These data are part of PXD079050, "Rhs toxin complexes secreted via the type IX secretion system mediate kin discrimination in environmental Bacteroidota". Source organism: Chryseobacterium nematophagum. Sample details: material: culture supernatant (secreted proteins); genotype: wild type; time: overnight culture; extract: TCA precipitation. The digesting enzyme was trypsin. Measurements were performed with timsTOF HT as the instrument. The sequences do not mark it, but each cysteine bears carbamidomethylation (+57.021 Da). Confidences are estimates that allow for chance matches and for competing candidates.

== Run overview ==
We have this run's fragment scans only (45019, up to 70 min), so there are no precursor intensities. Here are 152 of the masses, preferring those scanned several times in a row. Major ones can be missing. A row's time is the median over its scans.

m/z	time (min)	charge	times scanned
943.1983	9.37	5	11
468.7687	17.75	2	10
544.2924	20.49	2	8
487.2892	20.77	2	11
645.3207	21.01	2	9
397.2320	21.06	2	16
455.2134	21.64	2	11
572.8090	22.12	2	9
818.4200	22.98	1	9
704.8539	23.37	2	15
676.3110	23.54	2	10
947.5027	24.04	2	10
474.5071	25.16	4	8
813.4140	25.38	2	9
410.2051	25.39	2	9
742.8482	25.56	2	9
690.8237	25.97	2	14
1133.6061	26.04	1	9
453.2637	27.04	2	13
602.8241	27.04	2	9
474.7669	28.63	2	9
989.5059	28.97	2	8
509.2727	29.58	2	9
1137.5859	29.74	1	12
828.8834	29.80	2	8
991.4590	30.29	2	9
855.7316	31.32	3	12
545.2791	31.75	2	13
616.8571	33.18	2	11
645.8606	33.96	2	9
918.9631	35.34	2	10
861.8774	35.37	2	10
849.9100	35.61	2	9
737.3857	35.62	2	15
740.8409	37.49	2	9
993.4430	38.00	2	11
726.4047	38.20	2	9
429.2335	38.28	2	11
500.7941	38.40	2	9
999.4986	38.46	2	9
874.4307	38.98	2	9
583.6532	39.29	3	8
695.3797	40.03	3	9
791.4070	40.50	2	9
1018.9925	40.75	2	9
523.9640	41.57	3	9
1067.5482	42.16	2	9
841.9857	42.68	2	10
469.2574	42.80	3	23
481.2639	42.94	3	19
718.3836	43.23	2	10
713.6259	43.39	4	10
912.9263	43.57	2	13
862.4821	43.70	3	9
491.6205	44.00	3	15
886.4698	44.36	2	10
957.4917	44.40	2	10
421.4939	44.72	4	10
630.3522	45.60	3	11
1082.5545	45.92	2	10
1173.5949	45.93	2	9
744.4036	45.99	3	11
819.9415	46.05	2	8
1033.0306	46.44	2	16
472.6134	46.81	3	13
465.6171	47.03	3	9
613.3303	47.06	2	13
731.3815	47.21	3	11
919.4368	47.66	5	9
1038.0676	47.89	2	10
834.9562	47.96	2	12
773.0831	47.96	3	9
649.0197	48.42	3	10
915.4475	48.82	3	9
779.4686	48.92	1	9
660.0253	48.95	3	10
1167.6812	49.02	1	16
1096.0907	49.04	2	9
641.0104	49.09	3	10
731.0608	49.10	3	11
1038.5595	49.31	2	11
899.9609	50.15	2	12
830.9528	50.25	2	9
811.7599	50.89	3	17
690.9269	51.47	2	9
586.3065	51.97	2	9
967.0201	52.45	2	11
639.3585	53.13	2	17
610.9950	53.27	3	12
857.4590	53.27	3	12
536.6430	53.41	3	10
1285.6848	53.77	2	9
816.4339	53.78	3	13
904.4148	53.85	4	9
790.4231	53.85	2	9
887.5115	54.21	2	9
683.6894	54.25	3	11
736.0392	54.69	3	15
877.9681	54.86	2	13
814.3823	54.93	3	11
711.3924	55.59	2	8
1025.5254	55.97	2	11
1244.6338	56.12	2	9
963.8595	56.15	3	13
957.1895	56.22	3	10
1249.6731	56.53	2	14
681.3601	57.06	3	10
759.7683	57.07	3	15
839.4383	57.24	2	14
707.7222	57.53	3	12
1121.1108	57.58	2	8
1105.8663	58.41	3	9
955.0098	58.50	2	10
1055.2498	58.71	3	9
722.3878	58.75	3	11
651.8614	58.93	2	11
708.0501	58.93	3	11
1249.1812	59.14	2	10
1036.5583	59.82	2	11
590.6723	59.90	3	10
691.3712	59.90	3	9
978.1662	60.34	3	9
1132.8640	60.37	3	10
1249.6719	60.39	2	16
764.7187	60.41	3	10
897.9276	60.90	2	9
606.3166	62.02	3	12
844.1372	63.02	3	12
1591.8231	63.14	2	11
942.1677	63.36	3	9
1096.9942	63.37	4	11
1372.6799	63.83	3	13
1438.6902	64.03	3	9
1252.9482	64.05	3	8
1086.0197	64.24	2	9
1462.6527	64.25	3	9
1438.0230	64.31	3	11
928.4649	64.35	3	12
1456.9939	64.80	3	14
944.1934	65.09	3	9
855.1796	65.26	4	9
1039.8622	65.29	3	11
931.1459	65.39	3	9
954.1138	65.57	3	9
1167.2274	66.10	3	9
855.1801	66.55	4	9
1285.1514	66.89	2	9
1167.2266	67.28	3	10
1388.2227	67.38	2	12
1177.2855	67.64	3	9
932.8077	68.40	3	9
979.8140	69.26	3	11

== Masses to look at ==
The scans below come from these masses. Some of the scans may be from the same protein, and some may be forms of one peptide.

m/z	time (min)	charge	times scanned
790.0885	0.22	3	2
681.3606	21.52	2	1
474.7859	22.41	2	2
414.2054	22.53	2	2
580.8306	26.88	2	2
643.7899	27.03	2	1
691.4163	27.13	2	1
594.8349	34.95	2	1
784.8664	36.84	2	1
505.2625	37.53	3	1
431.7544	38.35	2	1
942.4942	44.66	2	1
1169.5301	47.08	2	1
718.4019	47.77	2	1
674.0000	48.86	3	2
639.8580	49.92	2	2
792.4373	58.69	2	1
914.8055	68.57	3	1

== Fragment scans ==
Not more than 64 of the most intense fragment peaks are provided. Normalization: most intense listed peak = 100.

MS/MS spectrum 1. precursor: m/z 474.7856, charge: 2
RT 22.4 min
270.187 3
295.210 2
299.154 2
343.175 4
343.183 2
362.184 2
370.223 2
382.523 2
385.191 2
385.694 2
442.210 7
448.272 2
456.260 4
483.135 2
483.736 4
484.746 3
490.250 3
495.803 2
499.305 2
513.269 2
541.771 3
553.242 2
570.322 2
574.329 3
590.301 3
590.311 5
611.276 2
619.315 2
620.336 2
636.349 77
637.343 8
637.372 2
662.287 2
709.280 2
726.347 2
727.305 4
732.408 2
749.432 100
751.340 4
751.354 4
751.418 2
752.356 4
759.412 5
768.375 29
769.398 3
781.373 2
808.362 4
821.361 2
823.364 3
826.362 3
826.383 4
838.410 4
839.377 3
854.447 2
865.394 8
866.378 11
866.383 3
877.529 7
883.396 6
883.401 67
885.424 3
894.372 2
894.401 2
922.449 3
Peak annotations: 636.349 y5; 749.432 y6; 877.529 y7; 343.175 y3-17; 456.260 y4-17; 619.315 y5-17; 732.408 y6-17; 295.210 b3-18
Likeliest peptide: AKLYLNAR (prob. 90%)

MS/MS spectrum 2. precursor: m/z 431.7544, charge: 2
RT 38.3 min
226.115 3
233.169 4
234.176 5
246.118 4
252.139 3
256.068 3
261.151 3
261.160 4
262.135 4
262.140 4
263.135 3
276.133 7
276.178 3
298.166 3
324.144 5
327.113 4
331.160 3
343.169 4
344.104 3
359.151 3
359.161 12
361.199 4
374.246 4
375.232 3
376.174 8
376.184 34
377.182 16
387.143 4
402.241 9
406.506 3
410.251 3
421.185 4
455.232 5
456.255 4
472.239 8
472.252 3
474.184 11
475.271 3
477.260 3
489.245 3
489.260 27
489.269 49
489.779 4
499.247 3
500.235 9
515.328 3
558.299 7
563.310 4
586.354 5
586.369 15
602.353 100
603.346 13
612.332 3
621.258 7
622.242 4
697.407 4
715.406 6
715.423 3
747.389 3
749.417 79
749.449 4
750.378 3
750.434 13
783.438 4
Peak annotations: 262.140 y2; 376.184 y3; 489.269 y4; 602.353 y5; 749.417 y6; 261.160 b2; 374.246 b3; 359.161 y3-17; 472.239 y4-17; 233.169 a2
Likeliest peptide: LFILNDK (prob. 85%)

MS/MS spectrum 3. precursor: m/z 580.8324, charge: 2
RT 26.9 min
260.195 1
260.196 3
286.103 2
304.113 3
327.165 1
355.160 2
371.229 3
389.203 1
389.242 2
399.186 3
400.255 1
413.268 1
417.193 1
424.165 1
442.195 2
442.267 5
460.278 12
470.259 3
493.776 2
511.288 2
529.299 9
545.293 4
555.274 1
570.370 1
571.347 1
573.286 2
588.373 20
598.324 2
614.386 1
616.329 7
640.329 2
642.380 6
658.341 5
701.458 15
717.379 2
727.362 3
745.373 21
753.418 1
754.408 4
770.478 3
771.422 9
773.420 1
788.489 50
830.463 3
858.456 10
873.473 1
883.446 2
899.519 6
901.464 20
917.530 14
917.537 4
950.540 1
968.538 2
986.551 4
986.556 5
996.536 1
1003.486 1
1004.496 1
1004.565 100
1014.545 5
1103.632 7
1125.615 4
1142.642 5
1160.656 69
Peak annotations: 260.196 y2; 389.242 y3; 460.278 y4; 588.373 y5; 701.458 y6; 788.489 y7; 917.530 y8; 1004.565 y9; 1103.632 y10; 573.286 b6; 901.464 b9; 1014.545 b10; 371.229 y3-18; 442.267 y4-18; 571.347 y5-17; 770.478 y7-18; 899.519 y8-18; 986.551 y9-18; 493.776 y9-18(2+); 355.160 b4-18; 442.195 b5-18; 555.274 b6-18; 754.408 b8-18; 883.446 b9-18; 996.536 b10-18; 545.293 a6; 873.473 a9; 1160.656 precursor; 286.103 int. SES-18; 304.113 int. SES; 400.255 int. SLKA
Likeliest peptide: GVSESLKAEIK (prob. 99%)

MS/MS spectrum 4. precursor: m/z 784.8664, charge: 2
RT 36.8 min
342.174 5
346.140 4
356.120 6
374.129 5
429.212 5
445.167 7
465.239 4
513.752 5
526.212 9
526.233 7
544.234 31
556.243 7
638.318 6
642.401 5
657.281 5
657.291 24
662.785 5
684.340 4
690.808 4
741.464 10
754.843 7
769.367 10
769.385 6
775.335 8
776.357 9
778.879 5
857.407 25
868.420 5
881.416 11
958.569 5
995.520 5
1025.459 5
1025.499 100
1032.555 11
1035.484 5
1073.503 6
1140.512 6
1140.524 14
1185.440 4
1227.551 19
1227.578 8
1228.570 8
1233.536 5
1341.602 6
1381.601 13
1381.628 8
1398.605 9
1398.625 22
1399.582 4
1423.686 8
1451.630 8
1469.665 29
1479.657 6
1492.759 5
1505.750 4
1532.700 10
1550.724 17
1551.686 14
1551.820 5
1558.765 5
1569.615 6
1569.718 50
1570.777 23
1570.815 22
Peak annotations: 556.243 y4; 657.291 y5; 857.407 y7; 1025.499 y9; 1140.524 y10; 1227.551 y11; 1341.602 y12; 1398.625 y13; 1469.665 y14; 342.174 b4; 429.212 b5; 544.234 b6; 662.785 y12-17(2+); 1381.601 y13-17; 690.808 y13-18(2+); 1451.630 y14-18; 526.233 b6-18; 776.357 precursor-17(2+); 374.129 int. GNSD
Likeliest peptide: VAGNSDPASITDYMK (prob. 99%)

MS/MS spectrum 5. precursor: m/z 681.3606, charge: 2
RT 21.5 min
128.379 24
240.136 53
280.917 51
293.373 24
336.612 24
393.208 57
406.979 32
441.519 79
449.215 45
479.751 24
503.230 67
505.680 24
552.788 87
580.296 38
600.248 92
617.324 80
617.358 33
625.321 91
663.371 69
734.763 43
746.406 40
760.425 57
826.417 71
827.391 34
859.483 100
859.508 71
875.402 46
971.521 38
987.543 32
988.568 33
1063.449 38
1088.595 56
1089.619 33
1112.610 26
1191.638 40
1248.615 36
Peak annotations: 617.358 y5; 746.406 y6; 859.483 y7; 987.543 y8; 1088.595 y9; 1248.615 y10; 503.230 b4
Likeliest peptide: ICTQIEKDQVK (prob. 99%)

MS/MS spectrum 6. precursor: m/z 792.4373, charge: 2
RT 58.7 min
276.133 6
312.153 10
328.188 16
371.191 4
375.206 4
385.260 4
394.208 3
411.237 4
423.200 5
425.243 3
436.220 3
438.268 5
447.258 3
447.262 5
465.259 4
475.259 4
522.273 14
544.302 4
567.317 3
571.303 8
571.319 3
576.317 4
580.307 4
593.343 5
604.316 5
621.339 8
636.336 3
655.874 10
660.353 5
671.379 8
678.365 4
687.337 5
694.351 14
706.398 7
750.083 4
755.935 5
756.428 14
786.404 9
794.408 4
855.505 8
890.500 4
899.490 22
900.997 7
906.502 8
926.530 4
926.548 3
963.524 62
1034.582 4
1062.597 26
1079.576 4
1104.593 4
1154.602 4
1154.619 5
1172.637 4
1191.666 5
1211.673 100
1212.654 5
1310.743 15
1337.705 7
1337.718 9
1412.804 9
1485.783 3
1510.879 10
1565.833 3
Peak annotations: 580.307 y4; 694.351 y5; 906.502 y7; 963.524 y8; 1062.597 y9; 1337.718 y11; 394.208 b3; 522.273 b4; 621.339 b5; 678.365 b6; 1172.637 y10-18; 604.316 b5-17; 660.353 b6-18; 593.343 a5; 423.200 int. FFQ
Likeliest peptide: VFFQVGLVNEYLR (prob. 99%)
Likely interfering peptide: VLDFPVDLPTGPITSTVTVPSTAVENKPLR, charge 4, m/z 791.69; its peaks: 328.188 b3; 671.379 b6; 786.404 b7; 855.505 y7; 899.490 b8; 1154.602 b11; 1211.673 y11; 1310.743 y12

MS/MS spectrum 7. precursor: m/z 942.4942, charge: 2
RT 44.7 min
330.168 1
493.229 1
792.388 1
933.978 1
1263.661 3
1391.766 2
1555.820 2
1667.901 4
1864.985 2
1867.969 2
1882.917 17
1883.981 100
Peak annotations: 1263.661 y11; 1391.766 y12; 1667.901 y14; 330.168 b3; 493.229 b4; 792.388 b7; 933.978 precursor-17(2+); 1883.981 precursor
Likeliest peptide: TDLYKGNYEQLIEGIK (prob. 90%)

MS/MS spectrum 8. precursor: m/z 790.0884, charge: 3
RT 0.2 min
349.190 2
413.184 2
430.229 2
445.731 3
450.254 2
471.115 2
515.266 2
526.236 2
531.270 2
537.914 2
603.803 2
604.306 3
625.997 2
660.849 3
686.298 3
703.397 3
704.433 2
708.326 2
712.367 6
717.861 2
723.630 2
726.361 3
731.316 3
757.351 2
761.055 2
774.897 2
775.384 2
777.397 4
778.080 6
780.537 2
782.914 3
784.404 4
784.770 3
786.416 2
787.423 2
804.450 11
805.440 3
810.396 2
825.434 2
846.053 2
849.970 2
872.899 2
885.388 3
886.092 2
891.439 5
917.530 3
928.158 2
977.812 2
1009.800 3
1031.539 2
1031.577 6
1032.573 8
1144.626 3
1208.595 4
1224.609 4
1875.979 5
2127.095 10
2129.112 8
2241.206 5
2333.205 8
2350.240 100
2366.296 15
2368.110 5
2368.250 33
Peak annotations: 703.397 y6; 804.450 y7; 917.530 y8; 1031.577 y9; 2127.095 y19; 1224.609 b11; 726.361 b13(2+); 782.914 b14(2+); 787.423 y7-17; 413.184 b4-17; 891.439 b8-17; 445.731 b8-18(2+); 603.803 b11-18(2+); 717.861 b13-17(2+); 1875.979 b17-17; 784.404 precursor-17(3+); 2368.250 precursor; 604.306 b11-18(2+) M+1; 1032.573 y9 M+1
Likeliest peptide: QIGMEVHISTQINITNIETVK (prob. 90%)

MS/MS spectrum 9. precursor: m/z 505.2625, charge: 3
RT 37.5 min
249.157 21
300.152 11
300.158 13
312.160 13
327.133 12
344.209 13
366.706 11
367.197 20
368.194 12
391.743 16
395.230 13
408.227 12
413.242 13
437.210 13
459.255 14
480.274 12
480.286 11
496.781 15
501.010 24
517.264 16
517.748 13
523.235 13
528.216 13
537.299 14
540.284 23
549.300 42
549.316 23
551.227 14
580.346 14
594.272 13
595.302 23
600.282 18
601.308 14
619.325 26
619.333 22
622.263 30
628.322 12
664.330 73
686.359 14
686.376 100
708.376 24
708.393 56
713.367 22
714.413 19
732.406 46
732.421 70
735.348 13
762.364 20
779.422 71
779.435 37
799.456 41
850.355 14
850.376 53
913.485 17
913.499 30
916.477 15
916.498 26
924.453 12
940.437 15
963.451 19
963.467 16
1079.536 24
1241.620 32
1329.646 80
Peak annotations: 367.197 y3; 480.286 y4; 595.302 y5; 708.393 y6; 779.435 y7; 916.498 y8; 1079.536 y9; 540.284 y9(2+); 1329.646 y11; 735.348 b6; 517.748 b9(2+); 713.367 y12-17(2+); 413.242 int. AIDI; 551.227 int. SYYH
Likeliest peptide: ALSYYHAIDIYGK (prob. 99%)

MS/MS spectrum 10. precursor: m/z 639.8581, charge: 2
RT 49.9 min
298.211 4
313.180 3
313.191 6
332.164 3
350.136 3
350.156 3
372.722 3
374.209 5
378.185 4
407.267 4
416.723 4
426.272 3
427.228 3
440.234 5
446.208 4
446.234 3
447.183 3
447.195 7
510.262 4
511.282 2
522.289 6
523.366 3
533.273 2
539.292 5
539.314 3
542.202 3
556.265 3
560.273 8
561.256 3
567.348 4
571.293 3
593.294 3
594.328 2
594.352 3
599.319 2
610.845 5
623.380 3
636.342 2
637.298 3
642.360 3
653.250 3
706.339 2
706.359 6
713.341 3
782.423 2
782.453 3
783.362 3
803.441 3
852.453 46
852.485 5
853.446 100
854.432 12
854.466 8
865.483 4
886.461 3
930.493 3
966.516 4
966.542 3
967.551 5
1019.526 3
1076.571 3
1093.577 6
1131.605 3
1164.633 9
Peak annotations: nothing assigned
Likeliest peptide: unknown

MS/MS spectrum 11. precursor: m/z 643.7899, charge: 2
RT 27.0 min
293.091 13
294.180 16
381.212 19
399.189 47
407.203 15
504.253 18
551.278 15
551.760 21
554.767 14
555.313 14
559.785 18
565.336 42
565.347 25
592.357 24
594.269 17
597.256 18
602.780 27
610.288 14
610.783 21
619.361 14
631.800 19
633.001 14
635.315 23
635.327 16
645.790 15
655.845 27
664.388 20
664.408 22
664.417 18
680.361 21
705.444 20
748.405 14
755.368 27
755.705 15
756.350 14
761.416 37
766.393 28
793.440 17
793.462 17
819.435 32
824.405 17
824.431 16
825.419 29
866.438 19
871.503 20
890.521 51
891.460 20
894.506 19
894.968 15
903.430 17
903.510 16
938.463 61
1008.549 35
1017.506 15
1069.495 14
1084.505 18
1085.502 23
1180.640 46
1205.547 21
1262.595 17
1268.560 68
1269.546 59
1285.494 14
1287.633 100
Peak annotations: 294.180 y2; 381.212 y3; 565.336 y5; 680.361 y6; 824.405 y8; 938.463 y9; 1085.502 y10
Likeliest peptide: GGSM[Oxidation]NGSDLASFK (prob. 90%)

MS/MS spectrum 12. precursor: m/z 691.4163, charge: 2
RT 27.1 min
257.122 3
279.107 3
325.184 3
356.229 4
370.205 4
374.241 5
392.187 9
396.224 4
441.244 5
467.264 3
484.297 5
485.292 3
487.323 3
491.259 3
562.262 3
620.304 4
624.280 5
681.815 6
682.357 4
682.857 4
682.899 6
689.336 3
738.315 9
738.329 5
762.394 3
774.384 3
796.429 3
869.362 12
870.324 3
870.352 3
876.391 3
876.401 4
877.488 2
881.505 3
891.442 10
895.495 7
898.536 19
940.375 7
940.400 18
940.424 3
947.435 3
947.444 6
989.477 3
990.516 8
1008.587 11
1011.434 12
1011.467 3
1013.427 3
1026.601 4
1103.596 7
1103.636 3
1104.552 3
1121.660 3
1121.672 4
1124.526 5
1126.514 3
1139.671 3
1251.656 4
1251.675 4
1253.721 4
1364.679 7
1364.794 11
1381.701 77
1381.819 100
Peak annotations: 374.241 y3; 487.323 y4; 898.536 y8; 1026.601 y9; 1139.671 y10; 1253.721 y11; 356.229 b3; 484.297 b4; 796.429 b7; 895.495 b8; 1008.587 b9; 1121.672 b10; 881.505 y8-17; 467.264 b4-17; 877.488 b8-18; 1103.636 b10-18; 682.899 precursor-17(2+); 1381.819 precursor
Likeliest peptide: KNIQPNTVILNK (prob. 99%)
Likely interfering peptide: ANALAAMNNSM[Oxidation]TR, charge 2, m/z 690.82; its peaks: 257.122 b3; 441.244 b5; 624.280 y5; 738.315 y6; 869.362 y7; 940.400 y8; 1011.434 y9

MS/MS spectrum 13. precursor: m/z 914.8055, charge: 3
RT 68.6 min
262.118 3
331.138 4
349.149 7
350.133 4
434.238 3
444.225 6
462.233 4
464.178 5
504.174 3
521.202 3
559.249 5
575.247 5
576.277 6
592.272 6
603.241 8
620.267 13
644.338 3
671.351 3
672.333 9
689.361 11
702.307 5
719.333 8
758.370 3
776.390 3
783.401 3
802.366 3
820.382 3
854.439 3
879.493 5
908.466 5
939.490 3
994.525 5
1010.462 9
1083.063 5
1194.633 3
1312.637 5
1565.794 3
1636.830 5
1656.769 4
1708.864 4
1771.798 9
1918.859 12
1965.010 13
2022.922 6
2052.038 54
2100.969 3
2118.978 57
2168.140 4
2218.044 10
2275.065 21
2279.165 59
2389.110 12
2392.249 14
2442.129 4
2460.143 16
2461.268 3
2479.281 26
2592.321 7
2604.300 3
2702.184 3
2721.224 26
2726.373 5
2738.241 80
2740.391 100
Peak annotations: nothing assigned
Likeliest peptide: unknown
Some peaks fit a peptide that may have been co-isolated: FNSINISSGIAAANWSIDTGALKFDK, charge 3, m/z 914.14; its peaks: 262.118 b2; 349.149 b3; 462.233 b4; 576.277 b5; 689.361 b6; 776.390 b7; 879.493 y8; 994.525 y9; 1194.633 y11; 1565.794 y14; 1636.830 y15; 1965.010 y19; 2052.038 y20; 2279.165 y22; 2392.249 y23; 2479.281 y24

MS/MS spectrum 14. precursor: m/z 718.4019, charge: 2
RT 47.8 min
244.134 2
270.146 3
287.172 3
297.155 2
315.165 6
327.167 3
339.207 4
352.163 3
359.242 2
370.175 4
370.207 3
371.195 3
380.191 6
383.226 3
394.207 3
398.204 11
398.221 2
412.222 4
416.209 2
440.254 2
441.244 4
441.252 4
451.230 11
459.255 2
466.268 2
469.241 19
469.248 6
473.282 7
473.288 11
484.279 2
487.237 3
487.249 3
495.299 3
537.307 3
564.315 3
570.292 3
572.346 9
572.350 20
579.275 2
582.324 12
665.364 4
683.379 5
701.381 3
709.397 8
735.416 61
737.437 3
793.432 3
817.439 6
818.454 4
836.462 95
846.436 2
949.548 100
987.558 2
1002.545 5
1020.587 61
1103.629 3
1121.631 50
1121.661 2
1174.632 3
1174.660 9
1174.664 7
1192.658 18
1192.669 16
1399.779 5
Peak annotations: 359.242 y3; 473.282 y4; 572.350 y5; 735.416 y6; 836.462 y7; 949.548 y8; 1020.587 y9; 1121.631 y10; 1192.669 y11; 315.165 b4; 416.209 b5; 487.249 b6; 701.381 b8; 818.454 y7-18; 466.268 y8-18(2+); 1103.629 y10-18; 1174.660 y11-18; 297.155 b4-18; 398.204 b5-18; 469.241 b6-18; 582.324 b7-18; 683.379 b8-18; 846.436 b9-18; 287.172 a4; 459.255 a6; 709.397 precursor-18(2+)
Likeliest peptide: GSVATALTYVNALR (prob. 99%)

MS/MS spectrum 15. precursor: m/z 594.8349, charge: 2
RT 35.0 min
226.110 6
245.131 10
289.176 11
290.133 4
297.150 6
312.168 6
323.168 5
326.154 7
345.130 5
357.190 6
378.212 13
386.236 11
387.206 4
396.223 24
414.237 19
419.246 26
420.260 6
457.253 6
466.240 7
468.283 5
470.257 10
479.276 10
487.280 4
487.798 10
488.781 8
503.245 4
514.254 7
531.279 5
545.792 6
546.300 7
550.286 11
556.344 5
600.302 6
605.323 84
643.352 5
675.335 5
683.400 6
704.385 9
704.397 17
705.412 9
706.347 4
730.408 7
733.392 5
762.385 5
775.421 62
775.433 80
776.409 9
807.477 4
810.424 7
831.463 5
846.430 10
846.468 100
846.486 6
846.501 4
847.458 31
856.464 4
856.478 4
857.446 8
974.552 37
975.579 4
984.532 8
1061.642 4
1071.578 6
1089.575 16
Peak annotations: 419.246 y3; 605.323 y4; 704.397 y5; 775.433 y6; 846.468 y7; 974.552 y8; 1089.575 y9; 414.237 b4; 479.276 y8-17(2+); 1071.578 y9-18; 396.223 b4-18; 245.131 int. ML
Likeliest peptide: VDKAAVWMLR (prob. 99%)

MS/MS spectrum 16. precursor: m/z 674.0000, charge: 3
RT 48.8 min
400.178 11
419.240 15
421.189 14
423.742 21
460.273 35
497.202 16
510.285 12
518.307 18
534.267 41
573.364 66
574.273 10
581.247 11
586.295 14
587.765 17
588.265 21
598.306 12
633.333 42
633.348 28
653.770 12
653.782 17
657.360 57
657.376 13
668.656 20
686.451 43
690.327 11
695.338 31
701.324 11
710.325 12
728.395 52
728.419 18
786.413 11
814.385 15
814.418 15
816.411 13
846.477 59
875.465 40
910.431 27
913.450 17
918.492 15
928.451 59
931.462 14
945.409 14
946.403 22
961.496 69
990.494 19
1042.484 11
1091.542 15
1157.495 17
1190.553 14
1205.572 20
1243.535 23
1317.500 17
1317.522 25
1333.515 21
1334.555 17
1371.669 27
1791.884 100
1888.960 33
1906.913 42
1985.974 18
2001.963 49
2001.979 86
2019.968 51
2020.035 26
Peak annotations: 460.273 y4; 573.364 y5; 686.451 y6; 846.477 y7; 423.742 y7(2+); 961.496 y8; 1791.884 y15; 1906.913 y16; 586.295 b5; 701.324 b6; 814.418 b7; 928.451 b8; 587.765 b10(2+); 1334.555 b11; 910.431 b8-18; 1157.495 b10-17; 1317.522 b11-17; 786.413 a7; 588.265 b10(2+) M+1
Likeliest peptide: LDNSRDLNMDCIIAEIK (prob. 99%)

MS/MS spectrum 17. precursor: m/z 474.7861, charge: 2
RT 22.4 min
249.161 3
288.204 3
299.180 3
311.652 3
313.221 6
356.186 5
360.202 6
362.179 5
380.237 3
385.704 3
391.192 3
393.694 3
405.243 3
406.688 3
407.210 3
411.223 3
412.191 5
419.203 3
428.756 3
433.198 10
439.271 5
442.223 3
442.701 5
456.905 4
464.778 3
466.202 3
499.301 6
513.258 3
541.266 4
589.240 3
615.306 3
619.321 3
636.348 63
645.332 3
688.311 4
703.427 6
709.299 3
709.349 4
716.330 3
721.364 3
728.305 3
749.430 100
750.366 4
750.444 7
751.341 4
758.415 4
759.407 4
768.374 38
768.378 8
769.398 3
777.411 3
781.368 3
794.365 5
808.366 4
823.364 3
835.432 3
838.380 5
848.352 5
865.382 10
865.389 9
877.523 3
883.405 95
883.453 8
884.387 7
The same precursor as scan 1 and at about the same time. The peaks in common include scan 1's y5, y6 and y7.
Peak annotations: 360.202 y3; 636.348 y5; 749.430 y6; 877.523 y7; 439.271 y7(2+); 313.221 b3; 703.427 b6; 619.321 y5-17
Likeliest peptide: AKLYLNAR (prob. 95%)

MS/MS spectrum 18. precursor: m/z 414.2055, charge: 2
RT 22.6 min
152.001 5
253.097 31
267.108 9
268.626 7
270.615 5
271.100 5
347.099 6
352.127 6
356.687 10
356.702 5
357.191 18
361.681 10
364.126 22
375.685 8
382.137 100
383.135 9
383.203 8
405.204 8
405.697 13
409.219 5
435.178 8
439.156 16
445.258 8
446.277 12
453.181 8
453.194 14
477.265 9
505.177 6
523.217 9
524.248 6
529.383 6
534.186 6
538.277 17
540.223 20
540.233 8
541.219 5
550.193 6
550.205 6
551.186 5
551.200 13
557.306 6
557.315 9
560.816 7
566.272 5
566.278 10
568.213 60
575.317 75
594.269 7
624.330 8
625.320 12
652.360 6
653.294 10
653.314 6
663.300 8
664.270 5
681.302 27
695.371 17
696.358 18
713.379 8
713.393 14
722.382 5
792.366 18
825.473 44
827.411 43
Peak annotations: nothing assigned
Likeliest peptide: none found

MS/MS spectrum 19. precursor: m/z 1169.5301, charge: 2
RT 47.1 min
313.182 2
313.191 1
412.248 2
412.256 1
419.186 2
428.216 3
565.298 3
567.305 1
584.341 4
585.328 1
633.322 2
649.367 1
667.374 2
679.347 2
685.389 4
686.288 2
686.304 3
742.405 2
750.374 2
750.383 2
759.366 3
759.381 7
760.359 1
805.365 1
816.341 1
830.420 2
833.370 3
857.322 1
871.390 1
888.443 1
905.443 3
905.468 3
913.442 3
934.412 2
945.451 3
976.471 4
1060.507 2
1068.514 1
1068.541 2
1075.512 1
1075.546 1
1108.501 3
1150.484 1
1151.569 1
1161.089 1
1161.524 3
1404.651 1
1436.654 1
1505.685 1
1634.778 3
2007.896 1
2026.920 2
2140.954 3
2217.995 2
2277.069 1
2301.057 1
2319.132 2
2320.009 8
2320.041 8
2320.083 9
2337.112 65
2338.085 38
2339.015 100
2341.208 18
Peak annotations: 565.298 y5; 679.347 y6; 750.374 y7; 913.442 y8; 1060.507 y9; 1404.651 y12; 1505.685 y13; 686.304 b6; 833.370 b7; 934.412 b8; 1150.484 b10; 1634.778 y14-18; 816.341 b7-17
Likeliest peptide: VNDDELFTSEQFYANPASYK (prob. 90%)
Likely interfering peptide: VVNVTATGYYYYDAPNSQWK, charge 2, m/z 1170.06; its peaks: 412.256 b4; 584.341 b6; 685.389 b7; 742.405 b8; 759.381 y6; 830.420 y7; 905.468 b9; 1068.541 b10; 1108.501 y9; 2026.920 y17; 2140.954 y18

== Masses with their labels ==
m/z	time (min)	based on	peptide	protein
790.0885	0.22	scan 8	QIGMEVHISTQINITNIETVK	U32 family peptidase (A0A3M7TBB5)
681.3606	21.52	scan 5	ICTQIEKDQVK	U32 family peptidase (A0A3M7TBB5)
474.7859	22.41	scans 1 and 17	AKLYLNAR	RagB/SusD family nutrient uptake outer membrane protein (A0A3M7LBT6)
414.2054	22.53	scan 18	unlabelled	-
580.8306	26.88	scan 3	GVSESLKAEIK	RagB/SusD family nutrient uptake outer membrane protein (A0A3M7LBT6)
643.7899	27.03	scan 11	GGSM[Oxidation]NGSDLASFK	RagB/SusD family nutrient uptake outer membrane protein (A0A3M7LBT6)
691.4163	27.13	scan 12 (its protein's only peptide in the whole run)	KNIQPNTVILNK	T9SS C-terminal target domain-containing protein (A0A3M7LD37) (rests on one peptide)
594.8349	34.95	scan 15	VDKAAVWMLR	RagB/SusD family nutrient uptake outer membrane protein (A0A3M7LBT6)
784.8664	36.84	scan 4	VAGNSDPASITDYMK	RagB/SusD family nutrient uptake outer membrane protein (A0A3M7LBT6)
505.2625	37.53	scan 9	ALSYYHAIDIYGK	RagB/SusD family nutrient uptake outer membrane protein (A0A3M7LBT6)
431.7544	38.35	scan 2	LFILNDK	MBL fold metallo-hydrolase (A0A3M7L7I0)
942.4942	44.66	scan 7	TDLYKGNYEQLIEGIK	MBL fold metallo-hydrolase (A0A3M7L7I0)
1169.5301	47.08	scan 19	VNDDELFTSEQFYANPASYK	RagB/SusD family nutrient uptake outer membrane protein (A0A3M7LBT6)
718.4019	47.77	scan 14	GSVATALTYVNALR	RagB/SusD family nutrient uptake outer membrane protein (A0A3M7LBT6)
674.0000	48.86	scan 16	LDNSRDLNMDCIIAEIK	-
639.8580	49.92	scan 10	unlabelled	-
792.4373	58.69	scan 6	VFFQVGLVNEYLR	RagB/SusD family nutrient uptake outer membrane protein (A0A3M7LBT6)
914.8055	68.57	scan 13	unlabelled	-

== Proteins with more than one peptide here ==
- Scans 1, 3, 4, 6, 9, 11, 14, 15, 17 and 19: 9 peptides of RagB/SusD family nutrient uptake outer membrane protein (D1632_09150, A0A3M7LBT6). These scans cover residues 30-49, 137-149, 160-170, 181-193, 243-260, 369-383, 435-448 and 500-512 of its 534 residues.
- Scans 2 and 7: 2 peptides of MBL fold metallo-hydrolase (D1632_16375, A0A3M7L7I0). These scans cover residues 164-179 and 182-188 of its 212 residues.
- Scans 5 and 8: 2 peptides of U32 family peptidase (D1631_01570, A0A3M7TBB5). These scans cover residues 110-130 and 153-163 of its 414 residues.